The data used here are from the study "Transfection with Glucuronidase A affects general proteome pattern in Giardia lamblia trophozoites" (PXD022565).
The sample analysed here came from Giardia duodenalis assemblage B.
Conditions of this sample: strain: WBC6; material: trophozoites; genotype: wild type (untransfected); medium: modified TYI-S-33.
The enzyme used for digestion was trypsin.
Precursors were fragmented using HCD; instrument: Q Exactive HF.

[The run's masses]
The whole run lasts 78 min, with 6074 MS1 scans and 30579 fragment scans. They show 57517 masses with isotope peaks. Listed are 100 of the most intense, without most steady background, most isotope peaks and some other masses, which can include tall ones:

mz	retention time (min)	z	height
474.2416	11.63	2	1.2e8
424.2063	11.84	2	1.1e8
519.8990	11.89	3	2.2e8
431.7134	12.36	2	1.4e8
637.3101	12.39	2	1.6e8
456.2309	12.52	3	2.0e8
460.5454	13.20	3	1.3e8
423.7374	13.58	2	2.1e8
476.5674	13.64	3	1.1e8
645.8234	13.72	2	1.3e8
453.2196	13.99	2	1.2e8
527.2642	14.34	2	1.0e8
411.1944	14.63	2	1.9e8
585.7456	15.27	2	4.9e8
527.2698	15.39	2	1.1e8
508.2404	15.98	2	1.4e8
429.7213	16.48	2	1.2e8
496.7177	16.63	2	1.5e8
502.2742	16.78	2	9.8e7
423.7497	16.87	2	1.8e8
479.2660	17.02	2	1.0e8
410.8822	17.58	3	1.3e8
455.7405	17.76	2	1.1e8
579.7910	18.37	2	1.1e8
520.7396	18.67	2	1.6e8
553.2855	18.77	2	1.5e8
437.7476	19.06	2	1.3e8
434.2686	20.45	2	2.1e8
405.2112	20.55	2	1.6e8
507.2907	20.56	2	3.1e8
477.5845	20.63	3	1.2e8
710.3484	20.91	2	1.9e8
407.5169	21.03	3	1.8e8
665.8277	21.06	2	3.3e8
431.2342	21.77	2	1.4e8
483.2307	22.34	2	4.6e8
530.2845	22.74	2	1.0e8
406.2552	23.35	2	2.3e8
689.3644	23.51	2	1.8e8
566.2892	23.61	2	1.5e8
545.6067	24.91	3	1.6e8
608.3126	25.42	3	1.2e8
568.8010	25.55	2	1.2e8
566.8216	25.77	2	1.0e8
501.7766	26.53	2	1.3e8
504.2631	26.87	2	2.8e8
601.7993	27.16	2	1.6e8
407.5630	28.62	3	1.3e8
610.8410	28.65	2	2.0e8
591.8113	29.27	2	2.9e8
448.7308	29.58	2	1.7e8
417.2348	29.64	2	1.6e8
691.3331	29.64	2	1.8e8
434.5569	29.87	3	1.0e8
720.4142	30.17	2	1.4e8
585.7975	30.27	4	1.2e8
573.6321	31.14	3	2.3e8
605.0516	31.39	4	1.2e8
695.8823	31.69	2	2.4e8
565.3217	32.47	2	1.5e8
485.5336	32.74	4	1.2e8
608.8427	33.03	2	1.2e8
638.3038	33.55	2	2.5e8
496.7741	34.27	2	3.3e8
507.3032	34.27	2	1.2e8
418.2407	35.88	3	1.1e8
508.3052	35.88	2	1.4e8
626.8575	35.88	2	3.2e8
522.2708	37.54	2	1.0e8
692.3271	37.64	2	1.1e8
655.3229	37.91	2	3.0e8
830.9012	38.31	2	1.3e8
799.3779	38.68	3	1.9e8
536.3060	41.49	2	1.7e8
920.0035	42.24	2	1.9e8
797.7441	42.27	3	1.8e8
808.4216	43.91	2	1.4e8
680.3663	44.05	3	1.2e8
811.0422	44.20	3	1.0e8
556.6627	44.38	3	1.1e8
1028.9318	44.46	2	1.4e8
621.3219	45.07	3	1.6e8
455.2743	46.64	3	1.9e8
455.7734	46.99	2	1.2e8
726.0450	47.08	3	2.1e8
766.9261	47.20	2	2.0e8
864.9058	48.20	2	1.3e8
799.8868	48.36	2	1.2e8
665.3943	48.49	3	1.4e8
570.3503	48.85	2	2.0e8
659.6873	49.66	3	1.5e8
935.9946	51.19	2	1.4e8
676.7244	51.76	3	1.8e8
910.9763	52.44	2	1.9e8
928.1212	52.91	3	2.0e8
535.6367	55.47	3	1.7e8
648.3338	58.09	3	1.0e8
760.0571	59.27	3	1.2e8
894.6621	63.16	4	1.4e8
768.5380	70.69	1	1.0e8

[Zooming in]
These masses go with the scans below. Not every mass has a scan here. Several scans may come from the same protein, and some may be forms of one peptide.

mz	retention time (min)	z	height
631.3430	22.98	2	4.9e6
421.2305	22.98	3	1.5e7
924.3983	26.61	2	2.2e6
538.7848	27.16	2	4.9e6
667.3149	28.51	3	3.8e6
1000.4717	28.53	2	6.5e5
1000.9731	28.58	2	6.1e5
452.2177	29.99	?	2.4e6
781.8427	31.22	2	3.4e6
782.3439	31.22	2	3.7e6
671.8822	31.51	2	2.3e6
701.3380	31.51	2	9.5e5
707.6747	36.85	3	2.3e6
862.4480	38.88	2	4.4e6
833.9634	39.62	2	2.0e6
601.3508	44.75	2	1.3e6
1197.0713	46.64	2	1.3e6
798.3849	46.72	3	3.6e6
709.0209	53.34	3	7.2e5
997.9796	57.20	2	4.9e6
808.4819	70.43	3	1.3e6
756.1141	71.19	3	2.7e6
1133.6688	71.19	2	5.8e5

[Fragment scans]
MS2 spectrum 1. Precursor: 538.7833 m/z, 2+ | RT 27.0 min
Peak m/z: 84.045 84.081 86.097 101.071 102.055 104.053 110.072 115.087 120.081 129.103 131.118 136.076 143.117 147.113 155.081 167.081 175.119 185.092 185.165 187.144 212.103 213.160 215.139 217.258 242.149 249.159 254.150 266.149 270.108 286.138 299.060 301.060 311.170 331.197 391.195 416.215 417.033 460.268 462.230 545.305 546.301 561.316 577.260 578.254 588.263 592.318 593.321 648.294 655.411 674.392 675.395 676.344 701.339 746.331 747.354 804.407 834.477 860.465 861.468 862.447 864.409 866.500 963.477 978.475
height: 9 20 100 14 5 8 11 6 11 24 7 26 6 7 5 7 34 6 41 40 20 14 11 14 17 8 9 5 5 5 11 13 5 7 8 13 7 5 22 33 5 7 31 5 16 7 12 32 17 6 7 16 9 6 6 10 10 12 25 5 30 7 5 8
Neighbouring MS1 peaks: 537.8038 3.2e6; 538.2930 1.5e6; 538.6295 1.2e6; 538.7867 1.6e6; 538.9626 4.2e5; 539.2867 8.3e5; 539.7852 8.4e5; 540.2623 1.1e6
Possible peptides: {"LVYLGDGPDK": "99%"}
Annotation: 147.113 -> y1, 416.215 -> y4, 588.263 -> y6, 701.339 -> y7, 864.409 -> y8, 963.477 -> y9, 213.160 -> b2, 129.103 -> y1-H2O, 185.165 -> a2, 270.108 -> int. DGP, 286.138 -> int. LGD, 84.081 -> imm. K-NH3, 86.097 -> imm. L/I, 136.076 -> imm. Y

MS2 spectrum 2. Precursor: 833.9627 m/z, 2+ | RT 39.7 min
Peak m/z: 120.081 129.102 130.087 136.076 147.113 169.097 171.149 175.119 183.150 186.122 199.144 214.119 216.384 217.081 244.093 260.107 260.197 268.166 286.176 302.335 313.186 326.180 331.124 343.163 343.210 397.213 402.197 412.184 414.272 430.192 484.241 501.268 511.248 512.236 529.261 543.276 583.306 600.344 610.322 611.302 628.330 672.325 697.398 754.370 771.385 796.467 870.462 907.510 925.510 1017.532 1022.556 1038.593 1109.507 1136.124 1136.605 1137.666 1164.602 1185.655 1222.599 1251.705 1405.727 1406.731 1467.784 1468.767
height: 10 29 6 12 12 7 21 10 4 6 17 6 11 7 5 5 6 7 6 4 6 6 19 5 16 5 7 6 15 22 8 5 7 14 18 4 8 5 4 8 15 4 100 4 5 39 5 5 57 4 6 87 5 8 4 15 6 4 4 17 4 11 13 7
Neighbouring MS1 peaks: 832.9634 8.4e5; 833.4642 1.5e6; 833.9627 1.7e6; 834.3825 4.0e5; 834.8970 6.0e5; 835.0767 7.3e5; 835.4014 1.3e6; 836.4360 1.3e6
Possible peptides: {"VVSENVIEVPSGLPAR isolated at M+1": "99%"}
Annotation: 175.119 -> y1, 343.210 -> y3, 600.344 -> y6, 697.398 -> y7, 796.467 -> y8, 925.510 -> y9, 1038.593 -> y10, 1137.666 -> y11, 1251.705 -> y12, 1467.784 -> y14, 199.144 -> b2, 286.176 -> b3, 529.261 -> b5, 628.330 -> b6, 870.462 -> b8, 326.180 -> y3-NH3, 268.166 -> b3-H2O, 511.248 -> b5-H2O, 512.236 -> b5-NH3, 610.322 -> b6-H2O, 611.302 -> b6-NH3, 171.149 -> a2, 501.268 -> a5, 169.097 -> int. PA, 186.122 -> int. NV-CO, 214.119 -> int. NV, 217.081 -> int. SE, 244.093 -> int. EN, 331.124 -> int. SEN, 343.163 -> int. ENV, 430.192 -> int. VSEN

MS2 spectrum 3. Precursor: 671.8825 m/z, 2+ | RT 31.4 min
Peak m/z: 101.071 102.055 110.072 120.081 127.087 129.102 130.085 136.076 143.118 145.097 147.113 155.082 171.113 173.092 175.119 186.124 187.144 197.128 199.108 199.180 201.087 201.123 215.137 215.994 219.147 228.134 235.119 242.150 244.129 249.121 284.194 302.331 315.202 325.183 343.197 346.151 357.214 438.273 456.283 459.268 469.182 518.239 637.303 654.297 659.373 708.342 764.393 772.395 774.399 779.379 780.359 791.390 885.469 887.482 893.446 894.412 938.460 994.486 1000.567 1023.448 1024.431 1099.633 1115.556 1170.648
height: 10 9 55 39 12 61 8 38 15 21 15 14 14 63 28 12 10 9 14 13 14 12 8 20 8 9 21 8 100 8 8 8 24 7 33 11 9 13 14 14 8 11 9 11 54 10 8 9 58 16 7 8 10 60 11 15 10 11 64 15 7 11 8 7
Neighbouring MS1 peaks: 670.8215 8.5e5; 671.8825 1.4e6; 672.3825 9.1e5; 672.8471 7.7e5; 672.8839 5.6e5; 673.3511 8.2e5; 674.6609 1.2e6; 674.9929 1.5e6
Possible peptides: {"TAAVLIDGPTTGVK": "99%"}
Annotation: 147.113 -> y1, 659.373 -> y7, 774.399 -> y8, 887.482 -> y9, 1000.567 -> y10, 1099.633 -> y11, 173.092 -> b2, 244.129 -> b3, 343.197 -> b4, 456.283 -> b5, 129.102 -> y1-H2O, 130.085 -> y1-NH3, 155.082 -> b2-H2O, 325.183 -> b4-H2O, 438.273 -> b5-H2O, 145.097 -> a2, 315.202 -> a4, 143.118 -> int. AV-CO, 171.113 -> int. AV, 199.108 -> int. PT, 242.150 -> int. AAV, 284.194 -> int. AVL

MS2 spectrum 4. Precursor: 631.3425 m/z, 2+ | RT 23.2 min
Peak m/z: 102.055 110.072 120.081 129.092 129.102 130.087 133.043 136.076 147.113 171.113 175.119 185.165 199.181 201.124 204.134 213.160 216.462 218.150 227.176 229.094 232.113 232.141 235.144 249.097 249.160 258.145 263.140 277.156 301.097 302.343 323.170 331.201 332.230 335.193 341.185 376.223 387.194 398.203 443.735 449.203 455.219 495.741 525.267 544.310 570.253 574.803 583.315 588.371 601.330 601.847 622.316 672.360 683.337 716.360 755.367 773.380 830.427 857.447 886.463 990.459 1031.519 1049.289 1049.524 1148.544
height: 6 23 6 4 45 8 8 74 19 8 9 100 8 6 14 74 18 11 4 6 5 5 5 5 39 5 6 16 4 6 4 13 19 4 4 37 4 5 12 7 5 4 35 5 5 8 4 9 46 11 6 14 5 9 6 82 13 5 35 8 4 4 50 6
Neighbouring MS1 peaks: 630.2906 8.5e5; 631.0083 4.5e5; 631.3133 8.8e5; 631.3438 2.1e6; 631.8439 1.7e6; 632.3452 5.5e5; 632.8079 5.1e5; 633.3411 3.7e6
Relative to scan 1, the neutral mass is about 185.12 Da heavier. The peaks in common include that scan's b2 and y1. Shifted by that mass: scan 1's y4 to 601.330 (y6 here), y6 to 773.380 (y8 here), y7 to 886.463 (y9 here), y8 to 1049.524 (y10 here).
Possible peptides: {"LVYLGDGPDKGK": "99%"}
Annotation: 147.113 -> y1, 204.134 -> y2, 332.230 -> y3, 544.310 -> y5, 601.330 -> y6, 716.360 -> y7, 773.380 -> y8, 387.194 -> y8 2+, 886.463 -> y9, 443.735 -> y9 2+, 1049.524 -> y10, 525.267 -> y10 2+, 574.803 -> y11 2+, 213.160 -> b2, 376.223 -> b3, 129.102 -> y1-H2O, 130.087 -> y1-NH3, 583.315 -> y6-H2O, 755.367 -> y8-H2O, 1031.519 -> y10-H2O, 185.165 -> a2, 171.113 -> int. LG, 235.144 -> int. VY-CO, 249.160 -> int. YL-CO, 263.140 -> int. VY, 277.156 -> int. YL, 341.185 -> int. PDK, 398.203 -> int. GPDK, 449.203 -> int. YLGD, 136.076 -> imm. Y

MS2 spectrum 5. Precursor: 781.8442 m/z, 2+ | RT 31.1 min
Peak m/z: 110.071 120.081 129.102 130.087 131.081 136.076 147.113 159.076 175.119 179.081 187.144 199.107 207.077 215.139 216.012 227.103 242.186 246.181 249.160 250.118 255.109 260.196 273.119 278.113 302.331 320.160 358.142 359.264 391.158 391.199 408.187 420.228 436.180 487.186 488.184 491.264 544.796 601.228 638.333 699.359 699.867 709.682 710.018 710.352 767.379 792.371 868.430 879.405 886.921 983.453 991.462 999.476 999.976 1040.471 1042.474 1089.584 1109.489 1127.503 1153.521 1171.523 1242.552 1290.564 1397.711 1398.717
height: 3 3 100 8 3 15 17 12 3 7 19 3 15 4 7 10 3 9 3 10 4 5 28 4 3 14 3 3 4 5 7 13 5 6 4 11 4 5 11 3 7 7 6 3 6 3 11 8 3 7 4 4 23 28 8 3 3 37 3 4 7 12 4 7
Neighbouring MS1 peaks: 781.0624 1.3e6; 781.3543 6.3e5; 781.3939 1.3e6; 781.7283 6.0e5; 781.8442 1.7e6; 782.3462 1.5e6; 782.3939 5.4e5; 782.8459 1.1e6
Possible peptides: {"TGNYSGDTEFAC(+57.02)LK": "99%"}
Annotation: 147.113 -> y1, 260.196 -> y2, 420.228 -> y3, 491.264 -> y4, 638.333 -> y5, 767.379 -> y6, 868.430 -> y7, 983.453 -> y8, 1040.471 -> y9, 1127.503 -> y10, 1290.564 -> y11, 159.076 -> b2, 273.119 -> b3, 436.180 -> b4, 129.102 -> y1-H2O, 130.087 -> y1-NH3, 242.186 -> y2-H2O, 1109.489 -> y10-H2O, 255.109 -> b3-H2O, 131.081 -> a2, 408.187 -> a4, 120.081 -> imm. F, 136.076 -> imm. Y

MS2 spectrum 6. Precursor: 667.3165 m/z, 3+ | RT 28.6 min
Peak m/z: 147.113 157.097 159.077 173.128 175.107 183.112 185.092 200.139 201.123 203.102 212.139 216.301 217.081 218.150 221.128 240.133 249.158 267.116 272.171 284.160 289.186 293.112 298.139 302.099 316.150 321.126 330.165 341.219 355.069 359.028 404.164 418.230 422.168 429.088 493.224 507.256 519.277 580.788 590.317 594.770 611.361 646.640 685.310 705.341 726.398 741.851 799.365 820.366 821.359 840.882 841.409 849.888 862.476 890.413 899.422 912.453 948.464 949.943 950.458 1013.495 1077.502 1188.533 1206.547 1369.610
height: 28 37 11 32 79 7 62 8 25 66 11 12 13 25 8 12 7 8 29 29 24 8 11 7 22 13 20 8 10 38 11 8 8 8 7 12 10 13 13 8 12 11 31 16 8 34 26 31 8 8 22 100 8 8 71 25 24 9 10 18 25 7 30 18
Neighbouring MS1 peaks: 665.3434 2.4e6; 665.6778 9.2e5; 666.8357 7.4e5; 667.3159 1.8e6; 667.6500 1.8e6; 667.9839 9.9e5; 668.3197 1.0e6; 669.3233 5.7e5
Possible peptides: {"TTVTDLYEEKDDATEAAK": "99%"}
Annotation: 147.113 -> y1, 218.150 -> y2, 289.186 -> y3, 418.230 -> y4, 519.277 -> y5, 590.317 -> y6, 705.341 -> y7, 820.366 -> y8, 948.464 -> y9, 1077.502 -> y10, 1206.547 -> y11, 1369.610 -> y12, 685.310 -> y12 2+, 741.851 -> y13 2+, 799.365 -> y14 2+, 849.888 -> y15 2+, 899.422 -> y16 2+, 949.943 -> y17 2+, 203.102 -> b2, 200.139 -> y2-H2O, 201.123 -> y2-NH3, 1188.533 -> y11-H2O, 594.770 -> y11-H2O 2+, 840.882 -> y15-H2O 2+, 890.413 -> y16-H2O 2+, 185.092 -> b2-H2O, 284.160 -> b3-H2O, 175.107 -> a2, 217.081 -> int. TD, 293.112 -> int. YE, 298.139 -> int. VTD-H2O, 302.099 -> int. DDA, 316.150 -> int. VTD, 330.165 -> int. TDL

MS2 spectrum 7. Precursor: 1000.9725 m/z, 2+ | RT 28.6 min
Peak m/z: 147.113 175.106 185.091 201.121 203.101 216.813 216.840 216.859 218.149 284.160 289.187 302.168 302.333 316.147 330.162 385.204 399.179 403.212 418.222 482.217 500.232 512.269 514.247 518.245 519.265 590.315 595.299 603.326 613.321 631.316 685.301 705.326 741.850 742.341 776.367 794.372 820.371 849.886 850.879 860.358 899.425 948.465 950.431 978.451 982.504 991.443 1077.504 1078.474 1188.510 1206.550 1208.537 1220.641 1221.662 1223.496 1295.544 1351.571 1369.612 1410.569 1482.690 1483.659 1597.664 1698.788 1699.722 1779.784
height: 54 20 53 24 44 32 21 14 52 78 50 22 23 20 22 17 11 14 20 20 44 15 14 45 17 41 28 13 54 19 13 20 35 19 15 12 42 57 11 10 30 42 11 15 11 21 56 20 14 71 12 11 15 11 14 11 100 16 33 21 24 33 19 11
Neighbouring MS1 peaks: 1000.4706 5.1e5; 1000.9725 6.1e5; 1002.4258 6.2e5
Possible peptides: {"TTVTDLYEEKDDATEAAK isolated at M+1": "99%"}
Annotation: 147.113 -> y1, 218.149 -> y2, 289.187 -> y3, 418.222 -> y4, 590.315 -> y6, 820.371 -> y8, 948.465 -> y9, 1077.504 -> y10, 1206.550 -> y11, 1369.612 -> y12, 685.301 -> y12 2+, 1482.690 -> y13, 741.850 -> y13 2+, 1698.788 -> y15, 849.886 -> y15 2+, 899.425 -> y16 2+, 203.101 -> b2, 302.168 -> b3, 403.212 -> b4, 518.245 -> b5, 201.121 -> y2-NH3, 185.091 -> b2-H2O, 284.160 -> b3-H2O, 385.204 -> b4-H2O, 500.232 -> b5-H2O, 613.321 -> b6-H2O, 776.367 -> b7-H2O, 175.106 -> a2

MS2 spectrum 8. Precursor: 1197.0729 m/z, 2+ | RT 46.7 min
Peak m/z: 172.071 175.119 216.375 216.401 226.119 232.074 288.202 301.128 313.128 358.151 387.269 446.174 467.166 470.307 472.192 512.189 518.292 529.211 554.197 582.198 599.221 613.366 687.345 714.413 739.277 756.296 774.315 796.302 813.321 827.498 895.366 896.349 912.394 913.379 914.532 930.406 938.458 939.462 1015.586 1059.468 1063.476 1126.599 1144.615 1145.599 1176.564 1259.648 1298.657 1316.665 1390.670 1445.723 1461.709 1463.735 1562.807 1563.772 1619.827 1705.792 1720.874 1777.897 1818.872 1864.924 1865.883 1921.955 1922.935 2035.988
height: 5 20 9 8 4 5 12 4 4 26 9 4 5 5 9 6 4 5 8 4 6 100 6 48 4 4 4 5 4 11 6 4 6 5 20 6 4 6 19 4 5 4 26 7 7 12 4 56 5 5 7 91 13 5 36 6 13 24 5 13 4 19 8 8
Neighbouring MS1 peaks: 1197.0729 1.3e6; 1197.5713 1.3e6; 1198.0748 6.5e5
Possible peptides: {"NGWNGSGTGVFGDETSLTPEVIR": "99%"}
Annotation: 175.119 -> y1, 288.202 -> y2, 387.269 -> y3, 613.366 -> y5, 714.413 -> y6, 827.498 -> y7, 914.532 -> y8, 1144.615 -> y10, 1259.648 -> y11, 1316.665 -> y12, 1463.735 -> y13, 1562.807 -> y14, 1619.827 -> y15, 1720.874 -> y16, 1777.897 -> y17, 1864.924 -> y18, 1921.955 -> y19, 2035.988 -> y20, 172.071 -> b2, 358.151 -> b3, 472.192 -> b4, 529.211 -> b5, 774.315 -> b8, 930.406 -> b10, 1126.599 -> y10-H2O, 1298.657 -> y12-H2O, 1445.723 -> y13-H2O, 512.189 -> b5-NH3, 599.221 -> b6-NH3, 813.321 -> b9-H2O, 912.394 -> b10-H2O, 913.379 -> b10-NH3, 1059.468 -> b11-H2O, 301.128 -> int. WN

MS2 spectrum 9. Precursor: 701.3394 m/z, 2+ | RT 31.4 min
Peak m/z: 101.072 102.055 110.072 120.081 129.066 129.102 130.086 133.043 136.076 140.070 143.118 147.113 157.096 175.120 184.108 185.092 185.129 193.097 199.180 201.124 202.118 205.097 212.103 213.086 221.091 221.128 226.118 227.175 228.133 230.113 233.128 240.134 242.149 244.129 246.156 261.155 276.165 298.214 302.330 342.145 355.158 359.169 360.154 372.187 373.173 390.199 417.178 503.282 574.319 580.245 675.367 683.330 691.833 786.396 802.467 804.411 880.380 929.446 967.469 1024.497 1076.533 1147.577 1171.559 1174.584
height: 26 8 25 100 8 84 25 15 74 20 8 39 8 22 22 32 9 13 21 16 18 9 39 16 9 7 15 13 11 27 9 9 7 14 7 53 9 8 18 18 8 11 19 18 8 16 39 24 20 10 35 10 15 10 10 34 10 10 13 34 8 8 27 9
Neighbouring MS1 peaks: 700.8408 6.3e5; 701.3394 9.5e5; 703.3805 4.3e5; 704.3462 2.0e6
Possible peptides: {"QTFGYETALENK isolated at M+1": "99%"}
Annotation: 147.113 -> y1, 261.155 -> y2, 390.199 -> y3, 503.282 -> y4, 574.319 -> y5, 675.367 -> y6, 804.411 -> y7, 967.469 -> y8, 1024.497 -> y9, 1171.559 -> y10, 230.113 -> b2, 129.102 -> y1-H2O, 130.086 -> y1-NH3, 244.129 -> y2-NH3, 372.187 -> y3-H2O, 373.173 -> y3-NH3, 786.396 -> y7-H2O, 212.103 -> b2-H2O, 213.086 -> b2-NH3, 359.169 -> b3-H2O, 360.154 -> b3-NH3, 417.178 -> b4-NH3, 580.245 -> b5-NH3, 880.380 -> b8-H2O, 101.072 -> a1, 202.118 -> a2, 691.833 -> precursor-H2O 2+, 185.129 -> int. AL, 193.097 -> int. GY-CO, 205.097 -> int. FG, 221.091 -> int. GY, 102.055 -> imm. E, 120.081 -> imm. F, 136.076 -> imm. Y

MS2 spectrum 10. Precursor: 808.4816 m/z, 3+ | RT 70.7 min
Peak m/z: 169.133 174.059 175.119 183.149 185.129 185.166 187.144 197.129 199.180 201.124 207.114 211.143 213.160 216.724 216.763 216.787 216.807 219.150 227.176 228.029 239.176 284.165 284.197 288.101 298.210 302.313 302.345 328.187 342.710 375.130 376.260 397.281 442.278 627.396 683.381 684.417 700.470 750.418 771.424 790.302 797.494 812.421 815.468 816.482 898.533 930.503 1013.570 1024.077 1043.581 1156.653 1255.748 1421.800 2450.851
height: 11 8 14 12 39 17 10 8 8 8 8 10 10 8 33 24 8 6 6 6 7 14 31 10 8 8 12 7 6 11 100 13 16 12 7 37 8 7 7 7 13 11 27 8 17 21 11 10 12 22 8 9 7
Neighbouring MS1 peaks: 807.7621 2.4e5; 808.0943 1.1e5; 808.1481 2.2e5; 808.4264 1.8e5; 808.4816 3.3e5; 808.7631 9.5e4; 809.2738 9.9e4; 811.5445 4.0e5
Possible peptides: {"LAVIVDILSTAAVLIDGPTTGVKR isolated at M+1": "90%"}
Annotation: 175.119 -> y1, 815.468 -> y8, 930.503 -> y9, 1043.581 -> y10, 1156.653 -> y11, 1255.748 -> y12, 1013.570 -> y20 2+, 185.129 -> b2, 284.197 -> b3, 397.281 -> b4, 442.278 -> y4-NH3, 328.187 -> int. IVD

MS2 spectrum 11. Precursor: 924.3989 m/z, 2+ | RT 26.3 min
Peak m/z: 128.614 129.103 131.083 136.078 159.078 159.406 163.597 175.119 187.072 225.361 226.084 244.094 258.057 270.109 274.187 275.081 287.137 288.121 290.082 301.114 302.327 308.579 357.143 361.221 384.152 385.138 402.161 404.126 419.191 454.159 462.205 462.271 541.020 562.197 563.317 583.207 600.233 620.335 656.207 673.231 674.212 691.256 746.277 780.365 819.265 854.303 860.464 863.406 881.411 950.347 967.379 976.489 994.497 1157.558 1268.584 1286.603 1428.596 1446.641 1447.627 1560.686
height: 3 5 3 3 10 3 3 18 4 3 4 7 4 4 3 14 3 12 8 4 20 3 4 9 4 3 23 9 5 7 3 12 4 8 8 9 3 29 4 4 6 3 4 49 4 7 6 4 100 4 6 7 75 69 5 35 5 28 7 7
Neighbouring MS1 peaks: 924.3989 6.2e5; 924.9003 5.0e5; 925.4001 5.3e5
Possible peptides: {"TGENC(+57.02)EYLTC(+57.02)GTTSVR": "99%"}
Annotation: 175.119 -> y1, 274.187 -> y2, 361.221 -> y3, 462.271 -> y4, 563.317 -> y5, 620.335 -> y6, 780.365 -> y7, 881.411 -> y8, 994.497 -> y9, 1157.558 -> y10, 1286.603 -> y11, 1446.641 -> y12, 1560.686 -> y13, 159.078 -> b2, 288.121 -> b3, 402.161 -> b4, 562.197 -> b5, 854.303 -> b7, 967.379 -> b8, 863.406 -> y8-H2O, 976.489 -> y9-H2O, 1268.584 -> y11-H2O, 1428.596 -> y12-H2O, 270.109 -> b3-H2O, 384.152 -> b4-H2O, 385.138 -> b4-NH3, 673.231 -> b6-H2O, 674.212 -> b6-NH3, 950.347 -> b8-NH3, 131.083 -> a2, 187.072 -> int. GE, 226.084 -> int. EN-H2O, 244.094 -> int. EN, 275.081 -> int. NC(+57.02), 290.082 -> int. C(+57.02)E, 301.114 -> int. GEN, 404.126 -> int. ENC(+57.02), 136.078 -> imm. Y

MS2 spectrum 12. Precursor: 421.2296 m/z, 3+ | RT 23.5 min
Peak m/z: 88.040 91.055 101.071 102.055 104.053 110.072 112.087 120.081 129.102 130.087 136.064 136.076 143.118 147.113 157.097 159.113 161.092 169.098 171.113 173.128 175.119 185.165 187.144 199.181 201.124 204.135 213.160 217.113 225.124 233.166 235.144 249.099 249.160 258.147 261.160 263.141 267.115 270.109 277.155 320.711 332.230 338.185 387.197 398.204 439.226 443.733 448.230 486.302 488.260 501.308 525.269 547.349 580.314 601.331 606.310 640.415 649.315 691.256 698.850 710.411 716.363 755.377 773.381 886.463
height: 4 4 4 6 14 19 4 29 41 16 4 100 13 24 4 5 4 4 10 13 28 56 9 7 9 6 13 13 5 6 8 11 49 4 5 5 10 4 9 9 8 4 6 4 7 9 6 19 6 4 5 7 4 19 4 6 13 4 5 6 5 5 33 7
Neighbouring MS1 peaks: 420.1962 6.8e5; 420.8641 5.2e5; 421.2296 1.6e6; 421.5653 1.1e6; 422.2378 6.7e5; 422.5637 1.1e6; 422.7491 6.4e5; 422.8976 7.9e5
Same neutral mass as scan 4, at another charge and at about the same time. The peaks in common include that scan's y3, y6, y7, y8, y8 2+, y9, y9 2+ and y10 2+.
Possible peptides: {"LVYLGDGPDKGK": "99%"}
Annotation: 147.113 -> y1, 204.135 -> y2, 332.230 -> y3, 601.331 -> y6, 716.363 -> y7, 773.381 -> y8, 387.197 -> y8 2+, 886.463 -> y9, 443.733 -> y9 2+, 525.269 -> y10 2+, 213.160 -> b2, 129.102 -> y1-H2O, 130.087 -> y1-NH3, 755.377 -> y8-H2O, 185.165 -> a2, 270.109 -> int. DGP, 398.204 -> int. GPDK, 88.040 -> imm. D, 136.076 -> imm. Y

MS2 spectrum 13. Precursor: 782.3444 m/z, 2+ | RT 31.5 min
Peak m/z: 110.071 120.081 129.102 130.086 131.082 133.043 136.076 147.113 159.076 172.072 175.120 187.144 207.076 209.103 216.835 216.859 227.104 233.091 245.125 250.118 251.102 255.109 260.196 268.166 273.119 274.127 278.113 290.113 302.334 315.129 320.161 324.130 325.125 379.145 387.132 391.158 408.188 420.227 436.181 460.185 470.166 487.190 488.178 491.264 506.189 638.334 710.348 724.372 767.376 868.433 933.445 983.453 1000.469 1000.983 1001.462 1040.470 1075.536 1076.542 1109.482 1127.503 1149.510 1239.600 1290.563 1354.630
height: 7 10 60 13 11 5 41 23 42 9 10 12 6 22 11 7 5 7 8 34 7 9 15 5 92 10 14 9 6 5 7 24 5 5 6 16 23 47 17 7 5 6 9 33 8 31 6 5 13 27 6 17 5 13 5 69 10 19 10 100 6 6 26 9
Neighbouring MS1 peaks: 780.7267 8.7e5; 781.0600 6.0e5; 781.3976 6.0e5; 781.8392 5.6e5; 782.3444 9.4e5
Possible peptides: {"TGNYSGDTEFAC(+57.02)LK isolated at M+1": "99%"}
Annotation: 147.113 -> y1, 260.196 -> y2, 420.227 -> y3, 491.264 -> y4, 638.334 -> y5, 767.376 -> y6, 983.453 -> y8, 1040.470 -> y9, 1127.503 -> y10, 1290.563 -> y11, 159.076 -> b2, 273.119 -> b3, 436.181 -> b4, 129.102 -> y1-H2O, 130.086 -> y1-NH3, 1109.482 -> y10-H2O, 255.109 -> b3-H2O, 506.189 -> b5-NH3, 131.082 -> a2, 245.125 -> a3, 408.188 -> a4, 172.072 -> int. GN, 233.091 -> int. YS-H2O, 250.118 -> int. NY-CO, 251.102 -> int. YS, 278.113 -> int. NY, 379.145 -> int. FAC(+57.02), 120.081 -> imm. F, 133.043 -> imm. C(cam), 136.076 -> imm. Y

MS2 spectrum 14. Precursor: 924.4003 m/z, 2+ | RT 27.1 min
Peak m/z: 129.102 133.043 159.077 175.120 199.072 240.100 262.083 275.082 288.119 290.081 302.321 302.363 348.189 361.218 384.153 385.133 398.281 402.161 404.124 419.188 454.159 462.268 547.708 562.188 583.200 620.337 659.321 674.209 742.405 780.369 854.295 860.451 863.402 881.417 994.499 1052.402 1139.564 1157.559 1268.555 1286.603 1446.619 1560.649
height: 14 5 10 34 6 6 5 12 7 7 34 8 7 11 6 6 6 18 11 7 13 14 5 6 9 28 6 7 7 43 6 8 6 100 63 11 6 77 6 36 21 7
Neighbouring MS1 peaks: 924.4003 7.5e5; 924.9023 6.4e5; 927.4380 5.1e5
The same precursor as scan 11. Shared peaks include scan 11's y4, y6, y7, y8, y9, y10, y11 and y12.
Possible peptides: {"TGENC(+57.02)EYLTC(+57.02)GTTSVR": "99%"}
Annotation: 175.120 -> y1, 361.218 -> y3, 462.268 -> y4, 620.337 -> y6, 780.369 -> y7, 881.417 -> y8, 994.499 -> y9, 1157.559 -> y10, 1286.603 -> y11, 1446.619 -> y12, 159.077 -> b2, 288.119 -> b3, 402.161 -> b4, 562.188 -> b5, 854.295 -> b7, 863.402 -> y8-H2O, 1139.564 -> y10-H2O, 384.153 -> b4-H2O, 385.133 -> b4-NH3, 674.209 -> b6-NH3, 262.083 -> int. TC(+57.02), 275.082 -> int. NC(+57.02), 290.081 -> int. C(+57.02)E, 404.124 -> int. ENC(+57.02), 133.043 -> imm. C(cam)

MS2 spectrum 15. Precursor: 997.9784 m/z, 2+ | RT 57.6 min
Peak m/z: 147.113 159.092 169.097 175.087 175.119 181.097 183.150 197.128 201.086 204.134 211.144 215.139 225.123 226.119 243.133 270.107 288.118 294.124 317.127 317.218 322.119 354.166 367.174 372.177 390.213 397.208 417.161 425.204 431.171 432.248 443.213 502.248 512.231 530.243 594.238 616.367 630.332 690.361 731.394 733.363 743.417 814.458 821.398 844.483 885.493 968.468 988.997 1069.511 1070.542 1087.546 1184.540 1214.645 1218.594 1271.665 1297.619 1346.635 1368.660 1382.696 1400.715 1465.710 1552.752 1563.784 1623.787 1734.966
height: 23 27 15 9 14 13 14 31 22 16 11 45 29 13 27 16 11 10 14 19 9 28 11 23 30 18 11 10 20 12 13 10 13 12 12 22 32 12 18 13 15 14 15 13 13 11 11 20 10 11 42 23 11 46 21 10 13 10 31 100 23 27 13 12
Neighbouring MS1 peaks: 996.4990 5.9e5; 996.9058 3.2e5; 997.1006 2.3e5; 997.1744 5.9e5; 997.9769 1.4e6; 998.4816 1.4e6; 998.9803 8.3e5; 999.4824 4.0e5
Possible peptides: {"EIEASPAIDTFMNSVWGK": "99%"}
Annotation: 147.113 -> y1, 204.134 -> y2, 390.213 -> y3, 690.361 -> y6, 821.398 -> y7, 968.468 -> y8, 1069.511 -> y9, 1184.540 -> y10, 1297.619 -> y11, 1368.660 -> y12, 1465.710 -> y13, 733.363 -> y13 2+, 1552.752 -> y14, 1623.787 -> y15, 243.133 -> b2, 372.177 -> b3, 443.213 -> b4, 530.243 -> b5, 225.123 -> b2-H2O, 354.166 -> b3-H2O, 425.204 -> b4-H2O, 512.231 -> b5-H2O, 215.139 -> a2, 502.248 -> a5, 169.097 -> int. PA, 201.086 -> int. EA, 270.107 -> int. EAS-H2O, 288.118 -> int. EAS, 397.208 -> int. PAID, 159.092 -> imm. W

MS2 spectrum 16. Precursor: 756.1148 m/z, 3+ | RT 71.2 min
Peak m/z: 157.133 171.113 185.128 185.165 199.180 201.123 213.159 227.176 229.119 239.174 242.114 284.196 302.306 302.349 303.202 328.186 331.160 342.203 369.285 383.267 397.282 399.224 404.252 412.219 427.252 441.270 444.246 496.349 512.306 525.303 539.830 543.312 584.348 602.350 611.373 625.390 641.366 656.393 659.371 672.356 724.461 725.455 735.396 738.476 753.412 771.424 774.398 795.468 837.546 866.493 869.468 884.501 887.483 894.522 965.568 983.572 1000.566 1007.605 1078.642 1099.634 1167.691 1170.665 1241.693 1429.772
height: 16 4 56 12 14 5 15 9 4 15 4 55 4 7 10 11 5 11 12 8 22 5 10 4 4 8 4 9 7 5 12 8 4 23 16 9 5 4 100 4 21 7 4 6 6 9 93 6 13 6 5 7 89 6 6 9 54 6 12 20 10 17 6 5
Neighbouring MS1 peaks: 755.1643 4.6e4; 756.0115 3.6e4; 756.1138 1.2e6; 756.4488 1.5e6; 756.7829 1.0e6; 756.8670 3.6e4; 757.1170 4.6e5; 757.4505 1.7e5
Against scan 3, the neutral mass is about 923.57 Da heavier. Shared peaks include scan 3's y7, y8, y9, y10 and y11. Shifted by that mass: that scan's b3 to 1167.691 (b12 here).
Possible peptides: {"LAVIVDILSTAAVLIDGPTTGVK": "99%"}
Annotation: 303.202 -> y3, 404.252 -> y4, 602.350 -> y6, 659.371 -> y7, 774.398 -> y8, 887.483 -> y9, 444.246 -> y9 2+, 1000.566 -> y10, 1099.634 -> y11, 1170.665 -> y12, 185.128 -> b2, 284.196 -> b3, 397.282 -> b4, 496.349 -> b5, 611.373 -> b6, 724.461 -> b7, 837.546 -> b8, 1167.691 -> b12, 641.366 -> y7-H2O, 869.468 -> y9-H2O, 1007.605 -> b10-H2O, 1078.642 -> b11-H2O, 157.133 -> a2, 369.285 -> a4, 171.113 -> int. AV, 185.165 -> int. VI-CO, 199.180 -> int. IL-CO, 201.123 -> int. LS, 213.159 -> int. VI, 227.176 -> int. IL, 229.119 -> int. DI, 328.186 -> int. IVD, 331.160 -> int. STAA, 342.203 -> int. DIL, 383.267 -> int. AVIV, 399.224 -> int. LIDG, 427.252 -> int. VIVD, 441.270 -> int. IVDI

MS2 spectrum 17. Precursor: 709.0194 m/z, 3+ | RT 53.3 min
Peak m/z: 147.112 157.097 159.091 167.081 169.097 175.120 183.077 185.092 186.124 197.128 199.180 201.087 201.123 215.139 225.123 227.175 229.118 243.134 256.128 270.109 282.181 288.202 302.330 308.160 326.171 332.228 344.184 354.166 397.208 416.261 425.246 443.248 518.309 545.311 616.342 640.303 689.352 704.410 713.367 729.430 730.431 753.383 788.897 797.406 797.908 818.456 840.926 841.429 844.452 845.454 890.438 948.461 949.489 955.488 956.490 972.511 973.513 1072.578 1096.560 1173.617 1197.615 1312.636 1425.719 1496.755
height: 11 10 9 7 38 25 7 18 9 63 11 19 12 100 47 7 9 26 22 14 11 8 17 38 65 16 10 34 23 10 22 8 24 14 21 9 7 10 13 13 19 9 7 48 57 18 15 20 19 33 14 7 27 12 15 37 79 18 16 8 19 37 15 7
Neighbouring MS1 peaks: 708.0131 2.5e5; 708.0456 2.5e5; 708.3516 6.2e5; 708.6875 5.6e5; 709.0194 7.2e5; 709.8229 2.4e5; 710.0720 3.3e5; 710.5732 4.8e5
Possible peptides: {"EIEASPAIDTFMNSVWGKK isolated at M+2": "99%"}
Annotation: 147.112 -> y1, 332.228 -> y3, 518.309 -> y4, 704.410 -> y6, 818.456 -> y7, 949.489 -> y8, 1096.560 -> y9, 1197.615 -> y10, 1312.636 -> y11, 1425.719 -> y12, 713.367 -> y12 2+, 1496.755 -> y13, 797.406 -> y14 2+, 840.926 -> y15 2+, 243.134 -> b2, 788.897 -> y14-NH3 2+, 225.123 -> b2-H2O, 354.166 -> b3-H2O, 215.139 -> a2, 344.184 -> a3, 256.128 -> int. ASP, 282.181 -> int. PAI, 397.208 -> int. PAID, 159.091 -> imm. W, 797.908 -> y14 2+ 13C, 841.429 -> y15 2+ 13C

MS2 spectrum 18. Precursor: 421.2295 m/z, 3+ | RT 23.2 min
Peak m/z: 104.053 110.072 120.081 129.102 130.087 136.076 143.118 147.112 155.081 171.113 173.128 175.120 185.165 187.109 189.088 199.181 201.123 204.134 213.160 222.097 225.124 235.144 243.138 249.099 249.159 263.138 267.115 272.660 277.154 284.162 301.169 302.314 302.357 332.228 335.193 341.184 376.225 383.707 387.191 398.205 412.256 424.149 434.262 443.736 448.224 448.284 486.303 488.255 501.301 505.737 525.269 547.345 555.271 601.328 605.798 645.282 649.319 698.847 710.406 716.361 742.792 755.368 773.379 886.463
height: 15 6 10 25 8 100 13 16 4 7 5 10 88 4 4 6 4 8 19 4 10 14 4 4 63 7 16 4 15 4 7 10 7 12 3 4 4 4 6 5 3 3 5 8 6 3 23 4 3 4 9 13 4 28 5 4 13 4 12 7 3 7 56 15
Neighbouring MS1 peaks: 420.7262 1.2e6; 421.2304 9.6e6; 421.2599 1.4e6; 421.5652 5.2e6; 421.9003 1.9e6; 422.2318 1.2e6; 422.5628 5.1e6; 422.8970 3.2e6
Same precursor as scan 12 and at about the same time. Shared peaks include scan 12's y3, y6, y7, y8, y8 2+, y9, y9 2+ and y10 2+.
Possible peptides: {"LVYLGDGPDKGK": "99%"}
Annotation: 147.112 -> y1, 204.134 -> y2, 332.228 -> y3, 272.660 -> y5 2+, 601.328 -> y6, 301.169 -> y6 2+, 716.361 -> y7, 773.379 -> y8, 387.191 -> y8 2+, 886.463 -> y9, 443.736 -> y9 2+, 525.269 -> y10 2+, 213.160 -> b2, 376.225 -> b3, 129.102 -> y1-H2O, 130.087 -> y1-NH3, 187.109 -> y2-NH3, 755.368 -> y8-H2O, 185.165 -> a2, 143.118 -> int. LG-CO, 155.081 -> int. GP, 171.113 -> int. LG, 235.144 -> int. VY-CO, 249.159 -> int. YL-CO, 263.138 -> int. VY, 277.154 -> int. YL, 341.184 -> int. PDK, 398.205 -> int. GPDK, 136.076 -> imm. Y

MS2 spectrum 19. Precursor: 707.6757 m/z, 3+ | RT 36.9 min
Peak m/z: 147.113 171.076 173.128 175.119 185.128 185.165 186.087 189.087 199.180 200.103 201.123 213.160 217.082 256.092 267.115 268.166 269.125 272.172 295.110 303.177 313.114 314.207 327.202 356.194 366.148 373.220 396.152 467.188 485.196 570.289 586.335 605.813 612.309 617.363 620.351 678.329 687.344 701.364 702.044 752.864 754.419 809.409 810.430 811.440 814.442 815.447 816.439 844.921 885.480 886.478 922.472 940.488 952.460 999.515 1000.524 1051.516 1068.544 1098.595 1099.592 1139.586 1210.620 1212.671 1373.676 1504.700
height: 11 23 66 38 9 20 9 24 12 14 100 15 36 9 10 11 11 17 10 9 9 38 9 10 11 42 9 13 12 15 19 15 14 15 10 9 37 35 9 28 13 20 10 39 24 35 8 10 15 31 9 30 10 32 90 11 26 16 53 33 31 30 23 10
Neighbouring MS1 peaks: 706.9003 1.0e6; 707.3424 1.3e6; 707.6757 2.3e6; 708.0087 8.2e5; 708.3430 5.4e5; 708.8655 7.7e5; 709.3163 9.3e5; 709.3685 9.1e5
Possible peptides: {"TDGGTALMYAAQEGHTEIVR isolated at M+1": "99%"}
Annotation: 175.119 -> y1, 617.363 -> y5, 754.419 -> y6, 811.440 -> y7, 940.488 -> y8, 1068.544 -> y9, 1139.586 -> y10, 570.289 -> y10 2+, 1210.620 -> y11, 605.813 -> y11 2+, 1373.676 -> y12, 687.344 -> y12 2+, 1504.700 -> y13, 752.864 -> y13 2+, 809.409 -> y14 2+, 844.921 -> y15 2+, 952.460 -> y18 2+, 217.082 -> b2, 922.472 -> y8-H2O, 1051.516 -> y9-NH3, 678.329 -> y12-H2O 2+, 256.092 -> b3-H2O, 313.114 -> b4-H2O, 485.196 -> b6-H2O, 189.087 -> a2, 366.148 -> int. MYA

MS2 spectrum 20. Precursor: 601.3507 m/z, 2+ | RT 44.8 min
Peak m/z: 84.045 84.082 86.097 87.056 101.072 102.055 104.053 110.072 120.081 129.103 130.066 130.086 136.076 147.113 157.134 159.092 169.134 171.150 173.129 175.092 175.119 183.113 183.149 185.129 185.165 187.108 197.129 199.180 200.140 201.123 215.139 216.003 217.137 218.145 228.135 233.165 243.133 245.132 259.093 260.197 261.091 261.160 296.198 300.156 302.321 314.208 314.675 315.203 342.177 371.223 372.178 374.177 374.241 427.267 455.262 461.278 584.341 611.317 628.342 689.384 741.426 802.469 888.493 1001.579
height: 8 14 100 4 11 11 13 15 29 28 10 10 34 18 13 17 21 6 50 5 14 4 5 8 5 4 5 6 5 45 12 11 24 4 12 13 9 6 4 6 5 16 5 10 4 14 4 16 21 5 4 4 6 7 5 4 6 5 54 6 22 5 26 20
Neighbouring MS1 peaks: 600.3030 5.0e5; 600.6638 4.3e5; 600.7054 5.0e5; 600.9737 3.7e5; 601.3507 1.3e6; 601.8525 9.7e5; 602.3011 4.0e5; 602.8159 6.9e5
Possible peptides: {"TVLFLPINER": "99%"}
Annotation: 175.119 -> y1, 628.342 -> y5, 314.675 -> y5 2+, 741.426 -> y6, 888.493 -> y7, 1001.579 -> y8, 201.123 -> b2, 314.208 -> b3, 461.278 -> b4, 611.317 -> y5-NH3, 183.113 -> b2-H2O, 296.198 -> b3-H2O, 173.129 -> a2, 200.140 -> int. IN-CO, 228.135 -> int. IN, 233.165 -> int. LF-CO, 261.160 -> int. LF, 374.241 -> int. LFL, 84.045 -> imm. E-H2O, 86.097 -> imm. L/I, 87.056 -> imm. N, 102.055 -> imm. E, 120.081 -> imm. F

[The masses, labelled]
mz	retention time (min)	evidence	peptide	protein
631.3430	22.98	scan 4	LVYLGDGPDKGK	LSU ribosomal protein L14E (A0A132NQN5)
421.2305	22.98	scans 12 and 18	LVYLGDGPDKGK	LSU ribosomal protein L14E (A0A132NQN5)
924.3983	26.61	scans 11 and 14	TGENC(+57.02)EYLTC(+57.02)GTTSVR	-
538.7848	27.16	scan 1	LVYLGDGPDK	LSU ribosomal protein L14E (A0A132NQN5)
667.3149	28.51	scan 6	TTVTDLYEEKDDATEAAK	-
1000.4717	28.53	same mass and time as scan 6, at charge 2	TTVTDLYEEKDDATEAAK	-
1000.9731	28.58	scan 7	TTVTDLYEEKDDATEAAK isolated at M+1	-
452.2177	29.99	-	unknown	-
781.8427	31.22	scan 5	TGNYSGDTEFAC(+57.02)LK	-
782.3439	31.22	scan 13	TGNYSGDTEFAC(+57.02)LK isolated at M+1	-
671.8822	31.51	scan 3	TAAVLIDGPTTGVK	LSU ribosomal protein L14E (A0A132NQN5)
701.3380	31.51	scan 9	QTFGYETALENK isolated at M+1	-
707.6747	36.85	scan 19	TDGGTALMYAAQEGHTEIVR isolated at M+1	-
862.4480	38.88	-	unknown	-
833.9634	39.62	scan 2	VVSENVIEVPSGLPAR isolated at M+1	-
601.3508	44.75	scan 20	TVLFLPINER	-
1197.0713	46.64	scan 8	NGWNGSGTGVFGDETSLTPEVIR	-
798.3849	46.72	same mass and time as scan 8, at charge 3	NGWNGSGTGVFGDETSLTPEVIR	-
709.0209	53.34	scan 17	EIEASPAIDTFMNSVWGKK isolated at M+2	LSU ribosomal protein L14E (A0A132NQN5)
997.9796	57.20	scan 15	EIEASPAIDTFMNSVWGK	LSU ribosomal protein L14E (A0A132NQN5)
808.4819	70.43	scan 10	LAVIVDILSTAAVLIDGPTTGVKR isolated at M+1	LSU ribosomal protein L14E (A0A132NQN5)
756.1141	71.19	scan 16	LAVIVDILSTAAVLIDGPTTGVK	LSU ribosomal protein L14E (A0A132NQN5)
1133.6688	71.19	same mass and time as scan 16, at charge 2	LAVIVDILSTAAVLIDGPTTGVK	LSU ribosomal protein L14E (A0A132NQN5)

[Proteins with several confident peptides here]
- Scans 1, 3, 4, 10, 12, 15, 16, 17 and 18: 7 peptides of LSU ribosomal protein L14E (QR46_3672, A0A132NQN5). These scans cover residues 12-47 and 76-94 of its 131 residues.